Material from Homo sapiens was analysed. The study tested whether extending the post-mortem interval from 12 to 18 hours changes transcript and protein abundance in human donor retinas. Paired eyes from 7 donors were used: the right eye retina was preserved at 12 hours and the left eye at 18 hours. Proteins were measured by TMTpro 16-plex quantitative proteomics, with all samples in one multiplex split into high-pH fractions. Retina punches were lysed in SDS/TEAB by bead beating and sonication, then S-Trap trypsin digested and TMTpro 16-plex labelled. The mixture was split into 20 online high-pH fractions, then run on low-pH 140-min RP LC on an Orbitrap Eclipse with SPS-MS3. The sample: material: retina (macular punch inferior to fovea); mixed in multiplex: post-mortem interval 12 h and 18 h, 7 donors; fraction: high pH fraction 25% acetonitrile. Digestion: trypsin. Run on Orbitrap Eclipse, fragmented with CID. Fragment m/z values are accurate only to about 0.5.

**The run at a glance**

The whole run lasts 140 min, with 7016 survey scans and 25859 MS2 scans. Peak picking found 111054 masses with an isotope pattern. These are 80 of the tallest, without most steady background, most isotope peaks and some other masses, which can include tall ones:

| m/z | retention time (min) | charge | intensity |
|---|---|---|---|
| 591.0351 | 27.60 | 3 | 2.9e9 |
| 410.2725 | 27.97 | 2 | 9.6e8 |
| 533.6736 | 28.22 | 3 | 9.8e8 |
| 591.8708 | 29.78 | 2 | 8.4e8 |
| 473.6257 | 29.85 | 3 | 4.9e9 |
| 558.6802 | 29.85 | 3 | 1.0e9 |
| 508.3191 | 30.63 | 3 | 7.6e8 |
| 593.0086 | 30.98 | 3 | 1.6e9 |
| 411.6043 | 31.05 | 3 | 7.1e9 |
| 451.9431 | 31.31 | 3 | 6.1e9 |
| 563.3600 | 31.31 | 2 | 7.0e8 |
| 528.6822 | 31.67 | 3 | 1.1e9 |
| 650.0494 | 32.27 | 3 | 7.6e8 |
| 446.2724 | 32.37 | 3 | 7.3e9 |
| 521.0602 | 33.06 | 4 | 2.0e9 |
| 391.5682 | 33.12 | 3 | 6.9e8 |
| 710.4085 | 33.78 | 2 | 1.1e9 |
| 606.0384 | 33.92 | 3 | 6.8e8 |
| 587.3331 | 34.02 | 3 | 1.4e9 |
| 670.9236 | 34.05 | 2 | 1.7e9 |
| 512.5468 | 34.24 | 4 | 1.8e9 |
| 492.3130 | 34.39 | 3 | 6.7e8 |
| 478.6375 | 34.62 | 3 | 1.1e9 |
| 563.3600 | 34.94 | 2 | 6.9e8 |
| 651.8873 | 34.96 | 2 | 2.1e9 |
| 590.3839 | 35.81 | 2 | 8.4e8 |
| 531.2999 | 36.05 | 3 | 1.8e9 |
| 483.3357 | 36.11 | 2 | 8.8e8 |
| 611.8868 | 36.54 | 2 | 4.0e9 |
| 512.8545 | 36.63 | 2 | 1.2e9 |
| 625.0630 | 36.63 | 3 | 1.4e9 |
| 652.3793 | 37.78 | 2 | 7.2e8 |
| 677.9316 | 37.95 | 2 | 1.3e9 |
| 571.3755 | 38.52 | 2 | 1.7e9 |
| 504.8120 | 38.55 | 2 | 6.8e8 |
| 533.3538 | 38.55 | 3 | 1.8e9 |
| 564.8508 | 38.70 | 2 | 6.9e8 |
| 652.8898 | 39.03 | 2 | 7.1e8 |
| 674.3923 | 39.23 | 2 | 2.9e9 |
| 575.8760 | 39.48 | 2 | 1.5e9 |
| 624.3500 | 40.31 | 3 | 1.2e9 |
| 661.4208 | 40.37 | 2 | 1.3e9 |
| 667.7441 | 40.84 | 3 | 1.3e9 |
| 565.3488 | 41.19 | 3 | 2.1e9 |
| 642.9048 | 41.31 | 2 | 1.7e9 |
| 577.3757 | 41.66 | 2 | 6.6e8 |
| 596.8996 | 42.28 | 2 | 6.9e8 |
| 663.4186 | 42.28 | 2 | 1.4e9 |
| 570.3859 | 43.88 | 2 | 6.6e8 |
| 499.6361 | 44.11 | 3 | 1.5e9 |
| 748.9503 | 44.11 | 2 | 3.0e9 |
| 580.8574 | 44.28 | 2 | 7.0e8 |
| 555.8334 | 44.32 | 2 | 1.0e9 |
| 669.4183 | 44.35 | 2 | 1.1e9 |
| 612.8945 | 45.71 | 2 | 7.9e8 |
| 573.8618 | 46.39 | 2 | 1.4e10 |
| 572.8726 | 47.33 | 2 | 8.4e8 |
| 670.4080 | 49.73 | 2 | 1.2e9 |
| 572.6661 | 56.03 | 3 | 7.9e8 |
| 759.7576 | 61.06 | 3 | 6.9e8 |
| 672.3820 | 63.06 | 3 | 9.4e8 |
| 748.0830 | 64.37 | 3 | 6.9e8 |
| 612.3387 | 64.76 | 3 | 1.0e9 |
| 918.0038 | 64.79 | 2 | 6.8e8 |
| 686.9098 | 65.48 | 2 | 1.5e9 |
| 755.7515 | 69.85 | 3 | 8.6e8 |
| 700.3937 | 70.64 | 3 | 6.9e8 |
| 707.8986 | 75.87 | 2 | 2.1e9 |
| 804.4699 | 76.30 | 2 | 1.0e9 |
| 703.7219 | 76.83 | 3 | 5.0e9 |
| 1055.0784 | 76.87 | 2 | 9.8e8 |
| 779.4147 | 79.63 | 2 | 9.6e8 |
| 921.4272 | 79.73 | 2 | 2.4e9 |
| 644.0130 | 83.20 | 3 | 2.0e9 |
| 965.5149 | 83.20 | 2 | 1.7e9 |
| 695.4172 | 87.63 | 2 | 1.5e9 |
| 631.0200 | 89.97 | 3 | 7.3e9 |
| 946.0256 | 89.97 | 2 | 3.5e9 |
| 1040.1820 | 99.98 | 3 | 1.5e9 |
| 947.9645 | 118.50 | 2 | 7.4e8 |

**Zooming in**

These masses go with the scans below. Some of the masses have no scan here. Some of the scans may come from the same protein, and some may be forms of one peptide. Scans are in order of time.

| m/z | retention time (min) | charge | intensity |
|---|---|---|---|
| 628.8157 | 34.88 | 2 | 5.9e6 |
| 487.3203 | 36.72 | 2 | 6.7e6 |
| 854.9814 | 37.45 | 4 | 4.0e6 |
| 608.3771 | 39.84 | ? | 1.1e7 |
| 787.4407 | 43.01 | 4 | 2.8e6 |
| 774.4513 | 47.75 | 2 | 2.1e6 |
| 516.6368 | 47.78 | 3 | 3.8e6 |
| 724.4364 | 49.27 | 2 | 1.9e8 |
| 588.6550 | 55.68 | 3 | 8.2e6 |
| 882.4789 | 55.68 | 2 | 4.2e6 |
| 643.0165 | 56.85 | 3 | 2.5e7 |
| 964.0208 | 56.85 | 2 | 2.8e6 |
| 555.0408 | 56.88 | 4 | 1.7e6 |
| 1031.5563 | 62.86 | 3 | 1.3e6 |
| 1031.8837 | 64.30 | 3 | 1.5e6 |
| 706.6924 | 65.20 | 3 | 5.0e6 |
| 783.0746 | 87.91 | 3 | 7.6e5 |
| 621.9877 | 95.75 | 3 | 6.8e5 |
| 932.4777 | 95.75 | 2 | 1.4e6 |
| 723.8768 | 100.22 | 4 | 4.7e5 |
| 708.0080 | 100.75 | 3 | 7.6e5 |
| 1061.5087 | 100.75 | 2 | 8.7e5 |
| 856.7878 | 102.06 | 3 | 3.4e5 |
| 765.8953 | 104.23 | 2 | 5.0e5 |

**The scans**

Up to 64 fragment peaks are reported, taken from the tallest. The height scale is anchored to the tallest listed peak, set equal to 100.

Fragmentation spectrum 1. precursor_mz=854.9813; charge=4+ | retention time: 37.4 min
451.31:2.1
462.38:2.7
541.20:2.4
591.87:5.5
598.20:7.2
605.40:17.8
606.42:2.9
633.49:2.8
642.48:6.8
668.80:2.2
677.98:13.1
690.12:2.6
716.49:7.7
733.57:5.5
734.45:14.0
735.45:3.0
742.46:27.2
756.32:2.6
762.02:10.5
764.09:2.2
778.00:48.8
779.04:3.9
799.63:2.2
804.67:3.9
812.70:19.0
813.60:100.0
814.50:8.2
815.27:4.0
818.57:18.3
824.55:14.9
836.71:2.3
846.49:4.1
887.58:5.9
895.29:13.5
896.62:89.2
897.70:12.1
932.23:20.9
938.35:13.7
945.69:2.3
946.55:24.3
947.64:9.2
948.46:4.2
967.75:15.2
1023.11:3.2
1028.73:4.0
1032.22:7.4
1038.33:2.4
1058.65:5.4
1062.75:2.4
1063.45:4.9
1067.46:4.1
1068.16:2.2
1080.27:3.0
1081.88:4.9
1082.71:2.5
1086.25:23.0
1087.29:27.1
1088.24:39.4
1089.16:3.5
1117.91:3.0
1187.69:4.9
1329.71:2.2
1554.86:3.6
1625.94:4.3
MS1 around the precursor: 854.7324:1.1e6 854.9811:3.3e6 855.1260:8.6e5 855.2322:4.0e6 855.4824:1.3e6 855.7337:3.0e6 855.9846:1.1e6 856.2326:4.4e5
Suggested sequence: (tmtpro)-K(tmtpro)GEGTTTAEAAPATGSK(tmtpro)PDEPGK(tmtpro) (confidence 0.99)
Protein: Neuromodulin (GAP43, P17677)
Ions assigned: 813.60 [b11^2+], 896.62 [y12^2+], 778.00 [b10^2+], 742.46 [b9^2+], 946.55 [y6], 932.23 [y13^2+], 812.70 [y10^2+], 605.40 [y3], 967.75 [y14^2+ or b15-H2O^2+], 824.55 [b17^3+], 734.45 [y4], 938.35 [b20^3+], 895.29 [b19^3+], 677.98 [b8^2+], 762.02 [y9^2+], 947.64 [y6 isotope], 716.49 [y4-H2O], 1032.22 [y15^2+], 642.48 [b7^2+], 591.87 [b6^2+], 1625.94 [b11], 1554.86 [b10], 735.45 [y4 isotope], 606.42 [y3 isotope], 462.38 [b3^2+], 690.12 [y7^2+], 451.31 [y1]

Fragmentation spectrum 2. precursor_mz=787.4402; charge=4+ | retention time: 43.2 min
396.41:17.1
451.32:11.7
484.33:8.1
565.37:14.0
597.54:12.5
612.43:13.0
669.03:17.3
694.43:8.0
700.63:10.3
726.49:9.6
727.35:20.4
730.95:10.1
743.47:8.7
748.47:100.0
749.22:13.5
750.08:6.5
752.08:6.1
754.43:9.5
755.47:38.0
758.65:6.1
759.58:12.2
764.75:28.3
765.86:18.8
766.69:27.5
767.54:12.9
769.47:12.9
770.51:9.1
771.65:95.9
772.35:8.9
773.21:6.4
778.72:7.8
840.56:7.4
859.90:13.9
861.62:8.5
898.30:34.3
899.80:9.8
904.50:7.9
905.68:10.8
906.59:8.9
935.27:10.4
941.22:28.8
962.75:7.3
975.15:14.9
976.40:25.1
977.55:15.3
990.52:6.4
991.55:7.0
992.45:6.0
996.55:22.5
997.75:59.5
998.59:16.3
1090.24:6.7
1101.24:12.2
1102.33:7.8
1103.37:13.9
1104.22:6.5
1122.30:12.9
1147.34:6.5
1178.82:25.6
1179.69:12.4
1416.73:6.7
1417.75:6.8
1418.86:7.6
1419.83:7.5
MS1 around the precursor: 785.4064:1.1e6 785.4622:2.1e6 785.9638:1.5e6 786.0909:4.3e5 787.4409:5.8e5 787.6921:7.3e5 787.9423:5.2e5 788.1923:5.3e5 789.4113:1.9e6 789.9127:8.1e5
Suggested sequence: (tmtpro)-K(tmtpro)ETK(tmtpro)PEPM(ox)EEDLPENK(tmtpro) (confidence 0.99)
Protein: Stress-induced-phosphoprotein 1 (STIP1, P31948)
Ions assigned: 748.47 [b11^3+], 1178.82 [b12^2+], 396.41 [y4^2+], 565.37 [y2], 1122.30 [b11^2+], 451.32 [y1], 700.63 [b4^2+], 899.80 [b15^3+], 861.62 [b14^3+], 484.33 [b3^2+], 694.43 [y3], 904.50 [y5]

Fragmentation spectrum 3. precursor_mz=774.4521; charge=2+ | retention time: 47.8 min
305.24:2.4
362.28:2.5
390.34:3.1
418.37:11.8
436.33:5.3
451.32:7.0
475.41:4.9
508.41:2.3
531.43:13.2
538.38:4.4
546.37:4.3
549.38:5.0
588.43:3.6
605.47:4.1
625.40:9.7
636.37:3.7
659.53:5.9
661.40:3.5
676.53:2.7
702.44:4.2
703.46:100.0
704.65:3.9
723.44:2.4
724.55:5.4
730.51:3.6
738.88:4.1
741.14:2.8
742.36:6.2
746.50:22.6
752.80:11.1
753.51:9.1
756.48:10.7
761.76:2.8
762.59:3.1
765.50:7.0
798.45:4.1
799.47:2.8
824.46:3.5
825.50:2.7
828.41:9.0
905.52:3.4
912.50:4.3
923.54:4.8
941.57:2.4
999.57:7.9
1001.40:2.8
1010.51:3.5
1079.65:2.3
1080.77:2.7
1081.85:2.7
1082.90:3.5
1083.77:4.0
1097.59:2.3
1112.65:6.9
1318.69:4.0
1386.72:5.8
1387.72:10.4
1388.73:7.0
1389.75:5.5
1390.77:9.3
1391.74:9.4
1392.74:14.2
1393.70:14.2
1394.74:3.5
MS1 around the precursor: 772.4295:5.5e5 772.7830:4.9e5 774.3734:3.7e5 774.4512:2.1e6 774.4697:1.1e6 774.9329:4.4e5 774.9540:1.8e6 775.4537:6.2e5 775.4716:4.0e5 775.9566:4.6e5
Suggested sequence: (tmtpro)-MLSSTVSSK(tmtpro) (confidence 0.99)
Protein: Phosphopentomutase (PGM2, Q96G03)
Ions assigned: 531.43 [b2-H2O], 625.40 [y3], 999.57 [y7], 451.32 [y1], 765.50 [parent-H2O^2+], 1112.65 [y8], 724.55 [y4], 436.33 [b1], 549.38 [b2], 923.54 [b6], 538.38 [y2], 912.50 [y6], 636.37 [b3], 824.46 [b5], 1010.51 [b7], 905.52 [b6-H2O], 723.44 [b4], 1079.65 [b8-H2O], 1097.59 [b8]

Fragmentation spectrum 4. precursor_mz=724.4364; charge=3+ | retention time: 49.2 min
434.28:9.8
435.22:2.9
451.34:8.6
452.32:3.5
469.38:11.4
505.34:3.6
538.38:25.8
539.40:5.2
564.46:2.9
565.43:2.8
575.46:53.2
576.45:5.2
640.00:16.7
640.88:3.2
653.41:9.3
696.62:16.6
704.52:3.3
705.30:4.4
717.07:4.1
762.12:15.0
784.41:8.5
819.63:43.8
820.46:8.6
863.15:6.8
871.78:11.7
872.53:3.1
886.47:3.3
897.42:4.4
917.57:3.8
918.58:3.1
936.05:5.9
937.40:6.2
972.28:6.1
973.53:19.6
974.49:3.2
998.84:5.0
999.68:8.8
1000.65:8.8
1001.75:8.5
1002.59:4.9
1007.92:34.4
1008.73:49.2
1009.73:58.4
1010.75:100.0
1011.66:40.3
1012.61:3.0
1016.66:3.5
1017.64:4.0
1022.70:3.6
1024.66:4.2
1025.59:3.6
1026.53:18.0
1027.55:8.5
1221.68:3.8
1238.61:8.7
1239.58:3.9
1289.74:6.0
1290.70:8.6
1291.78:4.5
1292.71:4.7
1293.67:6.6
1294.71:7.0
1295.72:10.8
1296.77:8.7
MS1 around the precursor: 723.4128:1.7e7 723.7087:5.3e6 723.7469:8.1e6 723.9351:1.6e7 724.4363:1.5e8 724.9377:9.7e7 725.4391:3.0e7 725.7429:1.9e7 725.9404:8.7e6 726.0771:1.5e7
Suggested sequence: none found

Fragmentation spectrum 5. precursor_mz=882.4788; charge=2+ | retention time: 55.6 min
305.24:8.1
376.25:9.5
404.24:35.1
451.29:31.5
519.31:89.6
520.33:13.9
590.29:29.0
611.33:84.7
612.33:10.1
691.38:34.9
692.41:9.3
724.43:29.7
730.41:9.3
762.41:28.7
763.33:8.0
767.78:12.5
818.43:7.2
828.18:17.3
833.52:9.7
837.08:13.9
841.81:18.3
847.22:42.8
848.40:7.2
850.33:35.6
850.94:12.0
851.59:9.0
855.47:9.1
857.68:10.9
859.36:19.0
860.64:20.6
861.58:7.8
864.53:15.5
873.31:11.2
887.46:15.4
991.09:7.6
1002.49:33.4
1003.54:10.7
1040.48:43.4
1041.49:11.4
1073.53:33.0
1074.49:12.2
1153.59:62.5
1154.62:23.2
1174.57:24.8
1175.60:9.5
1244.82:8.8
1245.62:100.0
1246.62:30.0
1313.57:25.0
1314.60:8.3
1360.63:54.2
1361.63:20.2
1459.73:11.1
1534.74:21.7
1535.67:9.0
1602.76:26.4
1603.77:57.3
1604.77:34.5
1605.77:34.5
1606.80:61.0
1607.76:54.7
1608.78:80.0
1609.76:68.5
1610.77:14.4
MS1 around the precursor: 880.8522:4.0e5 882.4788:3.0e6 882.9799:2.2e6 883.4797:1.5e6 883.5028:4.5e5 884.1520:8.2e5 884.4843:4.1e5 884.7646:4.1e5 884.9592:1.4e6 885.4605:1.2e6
Suggested sequence: (tmtpro)-VDATADYIC(cam)K(tmtpro) (confidence 0.99)
Protein: ATP-citrate synthase (ACLY, P53396)
Ions assigned: 1245.62 [y8], 519.31 [b2], 611.33 [y2], 1153.59 [b8], 1360.63 [y9], 1040.48 [b7], 404.24 [b1], 691.38 [b4], 1002.49 [y5], 1073.53 [y6], 451.29 [y1], 1246.62 [y8 isotope], 724.43 [y3], 590.29 [b3], 762.41 [b5], 1313.57 [b9], 1174.57 [y7], 1154.62 [b8 isotope], 1361.63 [y9 isotope], 859.36 [b6-H2O], 887.46 [y4], 520.33 [b2 isotope], 1074.49 [y6 isotope], 1041.49 [b7 isotope], 873.31 [parent-H2O^2+], 1003.54 [y5 isotope], 612.33 [y2 isotope], 376.25 [a1], 1175.60 [y7 isotope], 692.41 [b4 isotope], 1314.60 [b9 isotope], 763.33 [b5 isotope]

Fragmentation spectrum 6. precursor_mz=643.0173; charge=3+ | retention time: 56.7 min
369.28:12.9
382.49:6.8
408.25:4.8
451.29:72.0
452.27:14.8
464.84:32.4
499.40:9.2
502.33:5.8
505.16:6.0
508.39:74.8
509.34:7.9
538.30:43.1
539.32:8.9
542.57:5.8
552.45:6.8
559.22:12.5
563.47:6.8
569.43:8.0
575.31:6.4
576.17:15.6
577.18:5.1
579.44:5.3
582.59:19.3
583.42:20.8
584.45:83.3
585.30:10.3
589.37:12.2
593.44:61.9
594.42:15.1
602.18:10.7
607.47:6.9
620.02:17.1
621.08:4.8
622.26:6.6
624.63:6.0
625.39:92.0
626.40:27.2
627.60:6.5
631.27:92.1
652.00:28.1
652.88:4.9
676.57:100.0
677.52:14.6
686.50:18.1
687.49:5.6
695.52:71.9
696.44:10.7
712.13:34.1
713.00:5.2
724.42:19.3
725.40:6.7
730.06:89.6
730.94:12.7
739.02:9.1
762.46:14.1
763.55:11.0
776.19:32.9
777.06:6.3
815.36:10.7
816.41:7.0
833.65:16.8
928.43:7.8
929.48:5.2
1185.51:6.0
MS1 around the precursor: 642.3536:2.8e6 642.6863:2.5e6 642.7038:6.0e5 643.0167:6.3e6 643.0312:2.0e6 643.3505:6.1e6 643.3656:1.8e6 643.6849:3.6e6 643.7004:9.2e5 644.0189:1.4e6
Relative to scan 3, this peptide measures about 379.14 Da heavier. Shared peaks include scan 3's y1, y2, y3 and y4. Shifted by that mass: that scan's b1 to 815.36 (b4 here), b2 to 928.43 (b5 here).
Suggested sequence: (tmtpro)-DTYMLSSTVSSK(tmtpro) (confidence 0.99)
Protein: Phosphopentomutase (PGM2, Q96G03)
Ions assigned: 625.39 [y3], 730.06 [b11-H2O^2+], 508.39 [b6^2+], 451.29 [y1], 695.52 [b10^2+], 593.44 [b8-H2O^2+], 538.30 [y2], 464.84 [b5^2+], 652.00 [b9^2+], 626.40 [y3 isotope], 724.42 [y4], 686.50 [b10-H2O^2+], 452.27 [y1 isotope], 602.18 [b8^2+], 815.36 [b4], 499.40 [b6-H2O^2+], 739.02 [b11^2+], 539.32 [y2 isotope], 928.43 [b5], 816.41 [b4 isotope], 607.47 [y3-H2O], 725.40 [y4 isotope], 622.26 [y9^2+], 1185.51 [b8-H2O], 929.48 [b5 isotope]

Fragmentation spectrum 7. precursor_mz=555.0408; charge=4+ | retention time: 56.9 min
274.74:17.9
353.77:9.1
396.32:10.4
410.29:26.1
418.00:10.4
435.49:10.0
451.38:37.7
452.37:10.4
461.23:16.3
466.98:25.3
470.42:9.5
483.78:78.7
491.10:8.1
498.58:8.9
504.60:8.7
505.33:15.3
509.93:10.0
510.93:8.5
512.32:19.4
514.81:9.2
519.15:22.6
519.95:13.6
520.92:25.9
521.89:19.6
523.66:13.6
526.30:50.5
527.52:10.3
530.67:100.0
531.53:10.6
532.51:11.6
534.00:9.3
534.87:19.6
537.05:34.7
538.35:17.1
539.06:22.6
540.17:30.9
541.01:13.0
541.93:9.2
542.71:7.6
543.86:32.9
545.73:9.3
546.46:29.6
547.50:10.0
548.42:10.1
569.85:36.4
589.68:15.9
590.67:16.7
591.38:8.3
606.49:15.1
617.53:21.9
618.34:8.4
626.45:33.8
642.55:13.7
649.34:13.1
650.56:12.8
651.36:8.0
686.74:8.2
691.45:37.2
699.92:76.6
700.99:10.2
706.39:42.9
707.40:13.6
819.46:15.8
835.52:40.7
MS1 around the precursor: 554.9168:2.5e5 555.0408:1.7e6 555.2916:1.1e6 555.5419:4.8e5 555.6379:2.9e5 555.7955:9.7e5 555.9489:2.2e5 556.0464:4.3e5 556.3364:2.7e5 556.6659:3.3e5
Suggested sequence: (tmtpro)-LC(cam)AGIM(ox)ITAS(ph)HNPK(tmtpro) (confidence 0.80); else (tmtpro)-LC(cam)AGIM(ox)IT(ph)ASHNPK(tmtpro) (confidence 0.10)
Same sequence; the site is what is uncertain.
Protein: Phosphopentomutase (PGM2, Q96G03)
Ions assigned (first sequence): 530.67 [parent-H3PO4^4+], 483.78 [y5^2+ or b6^2+], 699.92 [y9^2+], 706.39 [b4], 835.52 [b12^2+], 451.38 [y1], 569.85 [y7^2+], 626.45 [y8^2+ or b9^2+], 540.17 [b7^2+], 819.46 [b5], 707.40 [b4 isotope], 649.34 [b3], 452.37 [y1 isotope], 548.42 [y2]

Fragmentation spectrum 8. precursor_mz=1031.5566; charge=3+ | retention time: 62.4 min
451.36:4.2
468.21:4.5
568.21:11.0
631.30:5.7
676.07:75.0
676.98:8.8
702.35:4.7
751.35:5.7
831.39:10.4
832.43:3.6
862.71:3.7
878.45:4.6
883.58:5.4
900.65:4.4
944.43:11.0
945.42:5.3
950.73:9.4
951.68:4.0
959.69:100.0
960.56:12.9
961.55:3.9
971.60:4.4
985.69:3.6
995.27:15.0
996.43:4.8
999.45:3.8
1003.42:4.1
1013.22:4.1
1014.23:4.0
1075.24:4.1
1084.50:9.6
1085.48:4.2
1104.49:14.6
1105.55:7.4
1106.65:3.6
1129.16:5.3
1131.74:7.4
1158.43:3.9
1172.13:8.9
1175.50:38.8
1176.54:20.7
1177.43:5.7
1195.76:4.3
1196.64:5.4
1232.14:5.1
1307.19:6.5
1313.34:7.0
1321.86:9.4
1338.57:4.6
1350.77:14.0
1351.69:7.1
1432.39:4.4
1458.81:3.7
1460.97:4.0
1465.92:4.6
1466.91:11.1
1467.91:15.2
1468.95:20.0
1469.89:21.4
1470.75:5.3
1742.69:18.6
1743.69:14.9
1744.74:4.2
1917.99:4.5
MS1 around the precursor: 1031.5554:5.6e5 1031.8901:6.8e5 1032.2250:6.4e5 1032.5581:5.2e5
Suggested sequence: (tmtpro)-YYAELC(cam)APPGNSDPEQLK(tmtpro)K(tmtpro) (confidence 0.99)
Protein: Phosphopentomutase (PGM2, Q96G03)
Ions assigned: 959.69 [y12^2+], 676.07 [y6^2+], 1175.50 [b7], 1176.54 [b7 isotope], 1742.69 [b13], 995.27 [y13^2+], 1743.69 [b13 isotope], 1104.49 [b6], 1350.77 [y6], 944.43 [b5], 831.39 [b4], 1321.86 [b18^2+], 950.73 [y12-H2O^2+], 1131.74 [y15^2+], 631.30 [b2], 883.58 [y2], 945.42 [b5 isotope], 1232.14 [y17^2+], 702.35 [b3], 1465.92 [y7], 468.21 [b1], 1917.99 [y12], 451.36 [y1], 1075.24 [y14^2+], 832.43 [b4 isotope]

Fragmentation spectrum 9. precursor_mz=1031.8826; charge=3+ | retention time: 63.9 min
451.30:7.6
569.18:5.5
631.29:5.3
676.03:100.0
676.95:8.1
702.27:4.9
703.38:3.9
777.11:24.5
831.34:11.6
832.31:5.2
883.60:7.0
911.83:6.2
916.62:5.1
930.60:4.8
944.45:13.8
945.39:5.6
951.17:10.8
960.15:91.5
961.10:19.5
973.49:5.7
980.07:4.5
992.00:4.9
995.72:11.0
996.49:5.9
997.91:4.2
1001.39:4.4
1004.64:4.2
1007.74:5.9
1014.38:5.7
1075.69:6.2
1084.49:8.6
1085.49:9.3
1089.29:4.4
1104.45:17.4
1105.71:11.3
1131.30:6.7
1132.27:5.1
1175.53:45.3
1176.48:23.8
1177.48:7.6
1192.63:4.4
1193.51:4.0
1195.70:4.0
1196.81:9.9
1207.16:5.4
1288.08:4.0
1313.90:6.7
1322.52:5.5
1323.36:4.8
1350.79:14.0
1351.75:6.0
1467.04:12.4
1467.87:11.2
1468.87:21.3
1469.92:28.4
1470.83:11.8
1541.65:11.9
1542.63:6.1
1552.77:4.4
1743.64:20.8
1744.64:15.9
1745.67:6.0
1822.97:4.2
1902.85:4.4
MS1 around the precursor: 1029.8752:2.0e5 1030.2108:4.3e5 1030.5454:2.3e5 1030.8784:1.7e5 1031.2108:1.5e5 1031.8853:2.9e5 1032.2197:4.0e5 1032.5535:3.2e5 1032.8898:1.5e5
Against scan 8, this peptide measures about 0.98 Da heavier. Shared peaks include scan 8's b7, y1, y2, y6, y6^2+, y12^2+, y13^2+ and y14^2+.
Suggested sequence: (tmtpro)-YYAELC(cam)APPGN(deam)SDPEQLK(tmtpro)K(tmtpro) (confidence 0.99)
Protein: Phosphopentomutase (PGM2, Q96G03)
Ions assigned: 676.03 [y6^2+], 960.15 [y12^2+], 1175.53 [b7], 777.11 [y8^2+], 1176.48 [b7 isotope], 1743.64 [b13], 1104.45 [b6], 1744.64 [b13 isotope], 1350.79 [y6], 944.45 [b5], 1541.65 [b11], 831.34 [b4], 1105.71 [b17^2+], 995.72 [y13^2+], 951.17 [y12-H2O^2+], 1196.81 [y16^2+], 451.30 [y1], 883.60 [y2], 1075.69 [y14^2+], 1542.63 [b11 isotope], 1351.75 [y6 isotope], 945.39 [b5 isotope], 631.29 [b2], 832.31 [b4 isotope], 702.27 [b3], 1552.77 [y8]

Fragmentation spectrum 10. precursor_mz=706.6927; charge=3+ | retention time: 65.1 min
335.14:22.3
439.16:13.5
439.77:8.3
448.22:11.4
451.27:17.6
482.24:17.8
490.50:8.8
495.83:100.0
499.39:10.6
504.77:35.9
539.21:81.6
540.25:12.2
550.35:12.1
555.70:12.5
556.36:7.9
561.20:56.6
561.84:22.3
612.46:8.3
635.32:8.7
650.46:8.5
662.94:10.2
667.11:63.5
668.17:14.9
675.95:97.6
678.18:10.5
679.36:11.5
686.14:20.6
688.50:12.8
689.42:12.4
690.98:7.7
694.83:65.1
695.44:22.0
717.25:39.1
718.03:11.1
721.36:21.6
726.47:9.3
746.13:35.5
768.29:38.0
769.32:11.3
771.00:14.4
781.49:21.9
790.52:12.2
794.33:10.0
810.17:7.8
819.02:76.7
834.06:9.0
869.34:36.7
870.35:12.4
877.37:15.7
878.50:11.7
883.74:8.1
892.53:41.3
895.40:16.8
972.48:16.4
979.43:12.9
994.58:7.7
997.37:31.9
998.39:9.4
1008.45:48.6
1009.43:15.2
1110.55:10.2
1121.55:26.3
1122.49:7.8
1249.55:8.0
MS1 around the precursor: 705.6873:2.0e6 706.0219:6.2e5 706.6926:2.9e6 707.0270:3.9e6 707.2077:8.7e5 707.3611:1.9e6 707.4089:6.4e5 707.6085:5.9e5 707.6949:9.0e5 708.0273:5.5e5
Suggested sequence: (tmtpro)-M(ox)NDLTIIQTTQGFC(cam)R (confidence 0.99)
Protein: Phosphopentomutase (PGM2, Q96G03)
Ions assigned: 675.95 [b9^2+], 539.21 [y4], 819.02 [b12^2+], 667.11 [y5 or b9-H2O^2+], 561.20 [b7^2+], 1008.45 [b6], 892.53 [b13^2+], 717.25 [b10-H2O^2+], 768.29 [y6], 869.34 [y7], 504.77 [b6^2+], 997.37 [y8], 1121.55 [b7], 335.14 [y2], 781.49 [b11-H2O^2+], 482.24 [y3], 895.40 [b5], 972.48 [b14^2+], 877.37 [b5-H2O], 1009.43 [b6 isotope], 979.43 [y8-H2O], 555.70 [y9^2+], 870.35 [y7 isotope], 790.52 [b11^2+], 540.25 [y4 isotope], 769.32 [y6 isotope], 499.39 [y8^2+], 662.94 [y11^2+], 1110.55 [y9], 794.33 [b4], 998.39 [y8 isotope], 726.47 [b10^2+], 834.06 [y14^2+], 612.46 [y10^2+], 1249.55 [b8], 1122.49 [b7 isotope], 810.17 [b12-H2O^2+]

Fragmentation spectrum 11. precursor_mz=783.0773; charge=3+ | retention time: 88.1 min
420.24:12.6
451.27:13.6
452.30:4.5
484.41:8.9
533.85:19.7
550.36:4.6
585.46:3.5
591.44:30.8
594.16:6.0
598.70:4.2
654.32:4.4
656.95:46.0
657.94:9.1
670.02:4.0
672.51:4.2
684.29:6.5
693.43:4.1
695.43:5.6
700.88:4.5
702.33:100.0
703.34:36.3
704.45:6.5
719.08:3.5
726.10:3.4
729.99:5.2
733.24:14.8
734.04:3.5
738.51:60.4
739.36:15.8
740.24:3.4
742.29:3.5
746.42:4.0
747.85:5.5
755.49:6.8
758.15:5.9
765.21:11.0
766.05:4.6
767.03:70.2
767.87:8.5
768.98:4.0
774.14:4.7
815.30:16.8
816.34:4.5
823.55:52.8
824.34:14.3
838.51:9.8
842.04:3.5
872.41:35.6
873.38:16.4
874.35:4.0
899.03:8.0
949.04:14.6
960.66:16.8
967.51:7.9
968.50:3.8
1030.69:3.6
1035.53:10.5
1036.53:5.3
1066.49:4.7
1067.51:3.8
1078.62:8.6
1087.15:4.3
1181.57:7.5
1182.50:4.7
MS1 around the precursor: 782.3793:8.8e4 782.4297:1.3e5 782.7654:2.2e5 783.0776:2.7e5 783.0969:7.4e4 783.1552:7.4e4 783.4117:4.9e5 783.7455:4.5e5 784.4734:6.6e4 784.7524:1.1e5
Suggested sequence: (tmtpro)-IGTYVEVDMYGLPTDTIR (confidence 0.99)
Protein: 1-phosphatidylinositol 4,5-bisphosphate phosphodiesterase beta-4 (PLCB4, Q15147)
Ions assigned: 702.33 [y6], 767.03 [b11^2+], 738.51 [b10^2+], 823.55 [b12^2+], 656.95 [b9^2+], 703.34 [y6 isotope], 872.41 [y8], 591.44 [b8^2+], 533.85 [b7^2+], 815.30 [y7], 873.38 [y8 isotope], 1035.53 [y9], 838.51 [b5], 484.41 [b6^2+], 967.51 [b6], 1181.57 [b8], 755.49 [y13^2+], 684.29 [y6-H2O], 1036.53 [y9 isotope], 1182.50 [b8 isotope], 1066.49 [b7], 816.34 [y7 isotope], 1087.15 [b17^2+], 1067.51 [b7 isotope], 968.50 [b6 isotope]

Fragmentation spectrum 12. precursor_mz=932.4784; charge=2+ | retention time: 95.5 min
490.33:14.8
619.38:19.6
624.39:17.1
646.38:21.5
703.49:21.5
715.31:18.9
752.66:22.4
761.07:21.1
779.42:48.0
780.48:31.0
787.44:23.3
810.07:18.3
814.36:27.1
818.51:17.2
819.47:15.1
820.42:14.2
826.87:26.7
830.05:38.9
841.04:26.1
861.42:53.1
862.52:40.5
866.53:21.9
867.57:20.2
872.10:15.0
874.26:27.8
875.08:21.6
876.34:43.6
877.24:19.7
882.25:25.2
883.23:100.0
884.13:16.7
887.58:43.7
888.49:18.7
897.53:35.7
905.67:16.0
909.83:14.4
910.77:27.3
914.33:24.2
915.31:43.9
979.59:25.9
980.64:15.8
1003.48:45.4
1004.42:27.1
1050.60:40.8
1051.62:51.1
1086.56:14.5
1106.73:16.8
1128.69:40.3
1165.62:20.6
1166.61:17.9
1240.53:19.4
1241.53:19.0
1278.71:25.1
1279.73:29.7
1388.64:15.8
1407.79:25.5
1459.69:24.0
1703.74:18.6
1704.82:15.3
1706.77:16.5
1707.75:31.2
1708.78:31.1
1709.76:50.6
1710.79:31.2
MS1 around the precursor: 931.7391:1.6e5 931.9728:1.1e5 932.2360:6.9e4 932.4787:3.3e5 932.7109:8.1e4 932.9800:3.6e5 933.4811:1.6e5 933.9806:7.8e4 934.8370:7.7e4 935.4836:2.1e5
Suggested sequence: (tmtpro)-TAFYTDLEEALMR (confidence 0.90)
Protein: Tigger transposable element-derived protein 4 (TIGD4, Q8IY51)
Ions assigned: 861.42 [y7], 1003.48 [b6], 1004.42 [b6 isotope], 787.44 [b4], 619.38 [y5], 1240.53 [y10], 1241.53 [y10 isotope], 624.39 [b3], 490.33 [y4]

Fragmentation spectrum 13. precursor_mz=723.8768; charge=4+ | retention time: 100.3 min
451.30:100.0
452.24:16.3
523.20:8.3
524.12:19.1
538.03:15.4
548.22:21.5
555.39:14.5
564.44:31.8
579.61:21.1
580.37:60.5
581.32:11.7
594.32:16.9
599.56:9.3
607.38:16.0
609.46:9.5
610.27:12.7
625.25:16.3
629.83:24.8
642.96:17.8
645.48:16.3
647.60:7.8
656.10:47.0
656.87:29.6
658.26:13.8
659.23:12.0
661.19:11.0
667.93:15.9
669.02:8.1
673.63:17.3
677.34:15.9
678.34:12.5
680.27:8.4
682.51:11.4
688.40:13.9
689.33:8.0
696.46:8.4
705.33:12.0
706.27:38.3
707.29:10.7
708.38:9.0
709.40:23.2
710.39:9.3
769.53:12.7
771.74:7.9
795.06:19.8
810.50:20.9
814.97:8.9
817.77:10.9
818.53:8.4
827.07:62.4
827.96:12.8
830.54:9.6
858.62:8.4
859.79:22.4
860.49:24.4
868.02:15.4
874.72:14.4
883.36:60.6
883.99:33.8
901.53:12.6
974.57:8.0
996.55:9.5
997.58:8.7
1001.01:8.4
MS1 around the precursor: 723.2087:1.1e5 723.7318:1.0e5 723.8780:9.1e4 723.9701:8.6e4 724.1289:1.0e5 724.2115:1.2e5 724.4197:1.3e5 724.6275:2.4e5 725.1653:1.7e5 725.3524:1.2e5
Suggested sequence: (tmtpro)-AVEILAQEMM(ox)TDLPSSFEEK(tmtpro) (confidence 0.65); else (tmtpro)-AVEILAQEM(ox)MTDLPSSFEEK(tmtpro) (confidence 0.25)
Same sequence; the site is what is uncertain.
Protein: Sterol carrier protein 2 (SCP2, P22307)
Ions assigned (first sequence): 451.30 [y1], 827.07 [b12^2+], 883.36 [b13^2+], 580.37 [y2], 564.44 [y7^2+], 709.40 [y3], 452.24 [y1 isotope], 868.02 [y12^2+], 769.53 [b11^2+], 901.53 [b6], 581.32 [y2 isotope], 830.54 [b5], 996.55 [y14^2+], 710.39 [y3 isotope]

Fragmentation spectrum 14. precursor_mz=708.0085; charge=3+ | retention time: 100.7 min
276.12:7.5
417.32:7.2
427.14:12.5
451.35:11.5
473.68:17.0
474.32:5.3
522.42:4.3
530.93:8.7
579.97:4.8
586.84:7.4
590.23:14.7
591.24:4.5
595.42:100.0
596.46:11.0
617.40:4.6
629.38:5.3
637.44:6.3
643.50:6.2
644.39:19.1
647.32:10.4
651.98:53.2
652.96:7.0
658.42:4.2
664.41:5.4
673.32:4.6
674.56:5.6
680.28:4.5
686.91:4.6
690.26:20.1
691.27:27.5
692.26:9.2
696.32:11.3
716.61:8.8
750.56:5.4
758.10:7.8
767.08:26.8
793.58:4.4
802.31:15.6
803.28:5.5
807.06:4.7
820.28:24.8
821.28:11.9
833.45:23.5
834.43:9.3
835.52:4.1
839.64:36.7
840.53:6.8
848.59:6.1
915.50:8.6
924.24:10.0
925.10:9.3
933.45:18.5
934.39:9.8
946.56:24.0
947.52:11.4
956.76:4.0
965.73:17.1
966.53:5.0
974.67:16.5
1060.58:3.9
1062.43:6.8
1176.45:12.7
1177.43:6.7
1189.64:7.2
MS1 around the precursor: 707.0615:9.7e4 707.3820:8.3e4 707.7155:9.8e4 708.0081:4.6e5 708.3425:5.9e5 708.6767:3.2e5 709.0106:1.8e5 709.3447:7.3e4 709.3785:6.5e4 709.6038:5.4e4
Suggested sequence: (tmtpro)-LDNWLNELETYC(triox)TR (confidence 0.90)
Protein: Ras-related protein Rab-18 (RAB18, Q9NP72)
Ions assigned: 595.42 [b7^2+], 651.98 [b8^2+], 839.64 [b11-H2O^2+], 691.27 [y5], 767.08 [b10^2+], 820.28 [y6], 946.56 [b5], 833.45 [b4], 933.45 [y7], 965.73 [b13-H2O^2+], 974.67 [b13^2+], 802.31 [y6-H2O], 590.23 [y4], 1176.45 [y9], 427.14 [y3], 821.28 [y6 isotope], 947.52 [b5 isotope], 647.32 [b3], 924.24 [b12^2+], 934.39 [y7 isotope], 834.43 [b4 isotope], 692.26 [y5 isotope], 716.61 [b9^2+], 276.12 [y2], 1189.64 [b7], 1062.43 [y8], 1177.43 [y9 isotope], 848.59 [b11^2+], 629.38 [b3-H2O], 673.32 [y5-H2O], 591.24 [y4 isotope], 1060.58 [b6]

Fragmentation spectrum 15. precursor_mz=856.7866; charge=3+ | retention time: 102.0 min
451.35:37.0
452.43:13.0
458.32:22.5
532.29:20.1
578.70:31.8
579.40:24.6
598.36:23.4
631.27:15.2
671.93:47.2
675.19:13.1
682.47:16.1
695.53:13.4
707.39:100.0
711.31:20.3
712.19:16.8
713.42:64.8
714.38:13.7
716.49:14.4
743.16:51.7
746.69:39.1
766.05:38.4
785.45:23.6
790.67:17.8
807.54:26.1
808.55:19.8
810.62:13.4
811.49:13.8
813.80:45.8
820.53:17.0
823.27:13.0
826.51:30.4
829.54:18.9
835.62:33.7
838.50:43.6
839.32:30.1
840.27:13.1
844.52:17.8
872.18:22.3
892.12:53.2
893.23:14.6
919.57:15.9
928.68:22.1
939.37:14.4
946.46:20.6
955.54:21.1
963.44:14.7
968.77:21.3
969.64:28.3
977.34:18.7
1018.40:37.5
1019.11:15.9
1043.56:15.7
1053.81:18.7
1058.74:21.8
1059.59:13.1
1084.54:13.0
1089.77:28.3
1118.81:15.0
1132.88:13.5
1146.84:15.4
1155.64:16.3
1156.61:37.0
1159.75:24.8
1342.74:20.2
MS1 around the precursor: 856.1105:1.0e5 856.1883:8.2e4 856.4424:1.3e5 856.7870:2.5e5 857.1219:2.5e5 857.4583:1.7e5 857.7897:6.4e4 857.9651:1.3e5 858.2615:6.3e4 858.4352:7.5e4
Suggested sequence: (tmtpro)-PAEELAQLWAAEELDM(ox)K(tmtpro) (confidence 0.99)
Protein: Aminopeptidase B (RNPEP, Q9H4A4)
Ions assigned: 713.42 [y3], 743.16 [b11^2+], 671.93 [b9^2+], 1156.61 [b8], 451.35 [y1], 578.70 [b8^2+], 826.51 [y4], 807.54 [b12^2+], 598.36 [y2], 872.18 [b13^2+], 928.68 [b14^2+], 955.54 [y5], 1342.74 [b9], 844.52 [b5], 1155.64 [y7], 919.57 [y13^2+ or b14-H2O^2+], 1043.56 [b7], 714.38 [y3 isotope], 1084.54 [y6], 452.43 [y1 isotope]

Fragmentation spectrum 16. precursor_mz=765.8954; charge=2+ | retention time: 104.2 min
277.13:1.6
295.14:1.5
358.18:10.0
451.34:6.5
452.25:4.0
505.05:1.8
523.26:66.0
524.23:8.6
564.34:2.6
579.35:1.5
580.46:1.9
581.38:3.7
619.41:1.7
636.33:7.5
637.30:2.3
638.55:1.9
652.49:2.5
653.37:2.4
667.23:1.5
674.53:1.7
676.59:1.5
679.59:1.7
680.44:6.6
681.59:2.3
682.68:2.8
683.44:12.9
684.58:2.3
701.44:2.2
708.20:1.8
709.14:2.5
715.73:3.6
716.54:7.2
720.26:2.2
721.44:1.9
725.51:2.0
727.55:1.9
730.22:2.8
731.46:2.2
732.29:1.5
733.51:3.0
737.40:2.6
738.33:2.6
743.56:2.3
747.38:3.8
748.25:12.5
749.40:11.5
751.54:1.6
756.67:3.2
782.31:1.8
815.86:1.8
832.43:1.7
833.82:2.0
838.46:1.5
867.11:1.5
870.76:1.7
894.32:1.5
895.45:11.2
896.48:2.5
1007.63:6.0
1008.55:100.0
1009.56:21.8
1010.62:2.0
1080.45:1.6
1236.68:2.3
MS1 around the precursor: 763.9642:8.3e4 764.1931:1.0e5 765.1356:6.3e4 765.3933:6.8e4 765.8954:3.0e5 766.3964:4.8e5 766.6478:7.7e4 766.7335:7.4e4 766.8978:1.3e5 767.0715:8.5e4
Suggested sequence: (tmtpro)-AFDSGIIPMEF (confidence 0.99)
Protein: ATP-citrate synthase (ACLY, P53396)
Ions assigned: 1008.55 [y9 or b7], 523.26 [y4], 749.40 [y6], 895.45 [b6], 524.23 [y4 isotope], 636.33 [y5], 896.48 [b6 isotope], 637.30 [y5 isotope], 1236.68 [b9], 295.14 [y2]

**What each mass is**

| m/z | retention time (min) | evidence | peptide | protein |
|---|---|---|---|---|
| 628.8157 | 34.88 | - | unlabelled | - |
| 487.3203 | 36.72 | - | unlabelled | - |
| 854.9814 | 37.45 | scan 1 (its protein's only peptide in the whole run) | (tmtpro)-K(tmtpro)GEGTTTAEAAPATGSK(tmtpro)PDEPGK(tmtpro) | GAP43 (rests on one peptide) |
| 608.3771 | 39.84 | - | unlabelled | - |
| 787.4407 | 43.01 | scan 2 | (tmtpro)-K(tmtpro)ETK(tmtpro)PEPM(ox)EEDLPENK(tmtpro) | STIP1 |
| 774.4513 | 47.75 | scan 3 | (tmtpro)-MLSSTVSSK(tmtpro) | PGM2 |
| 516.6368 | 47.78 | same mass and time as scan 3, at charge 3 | (tmtpro)-MLSSTVSSK(tmtpro) | PGM2 |
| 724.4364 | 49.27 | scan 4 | unlabelled | - |
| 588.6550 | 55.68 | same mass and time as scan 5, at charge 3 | (tmtpro)-VDATADYIC(cam)K(tmtpro) | ACLY |
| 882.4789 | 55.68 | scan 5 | (tmtpro)-VDATADYIC(cam)K(tmtpro) | ACLY |
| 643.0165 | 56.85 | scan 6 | (tmtpro)-DTYMLSSTVSSK(tmtpro) | PGM2 |
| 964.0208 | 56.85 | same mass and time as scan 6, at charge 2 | (tmtpro)-DTYMLSSTVSSK(tmtpro) | PGM2 |
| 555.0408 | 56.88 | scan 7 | (tmtpro)-LC(cam)AGIM(ox)ITAS(ph)HNPK(tmtpro) (site uncertain) | PGM2 |
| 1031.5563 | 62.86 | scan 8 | (tmtpro)-YYAELC(cam)APPGNSDPEQLK(tmtpro)K(tmtpro) | PGM2 |
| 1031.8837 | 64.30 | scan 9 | (tmtpro)-YYAELC(cam)APPGN(deam)SDPEQLK(tmtpro)K(tmtpro) | PGM2 |
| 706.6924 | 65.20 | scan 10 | (tmtpro)-M(ox)NDLTIIQTTQGFC(cam)R | PGM2 |
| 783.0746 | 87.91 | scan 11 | (tmtpro)-IGTYVEVDMYGLPTDTIR | PLCB4 |
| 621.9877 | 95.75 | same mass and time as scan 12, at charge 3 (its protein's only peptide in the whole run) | (tmtpro)-TAFYTDLEEALMR | TIGD4 (rests on one peptide) |
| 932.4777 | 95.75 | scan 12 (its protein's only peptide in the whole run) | (tmtpro)-TAFYTDLEEALMR | TIGD4 (rests on one peptide) |
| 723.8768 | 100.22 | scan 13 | (tmtpro)-AVEILAQEMM(ox)TDLPSSFEEK(tmtpro) (site uncertain) | SCP2 |
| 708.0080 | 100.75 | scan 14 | (tmtpro)-LDNWLNELETYC(triox)TR | RAB18 |
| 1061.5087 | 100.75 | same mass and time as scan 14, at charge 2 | (tmtpro)-LDNWLNELETYC(triox)TR | RAB18 |
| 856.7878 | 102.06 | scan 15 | (tmtpro)-PAEELAQLWAAEELDM(ox)K(tmtpro) | RNPEP |
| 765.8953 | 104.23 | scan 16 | (tmtpro)-AFDSGIIPMEF | ACLY |

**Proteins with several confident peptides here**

- Scans 3, 6, 7, 8, 9 and 10: 5 peptides of Phosphopentomutase (PGM2, Q96G03). These scans cover residues 73-87, 156-169, 371-382 and 568-586 of its 612 residues.
- Scans 5 and 16: 2 peptides of ATP-citrate synthase (ACLY, P53396). These scans cover residues 221-230 and 949-959 of its 1101 residues.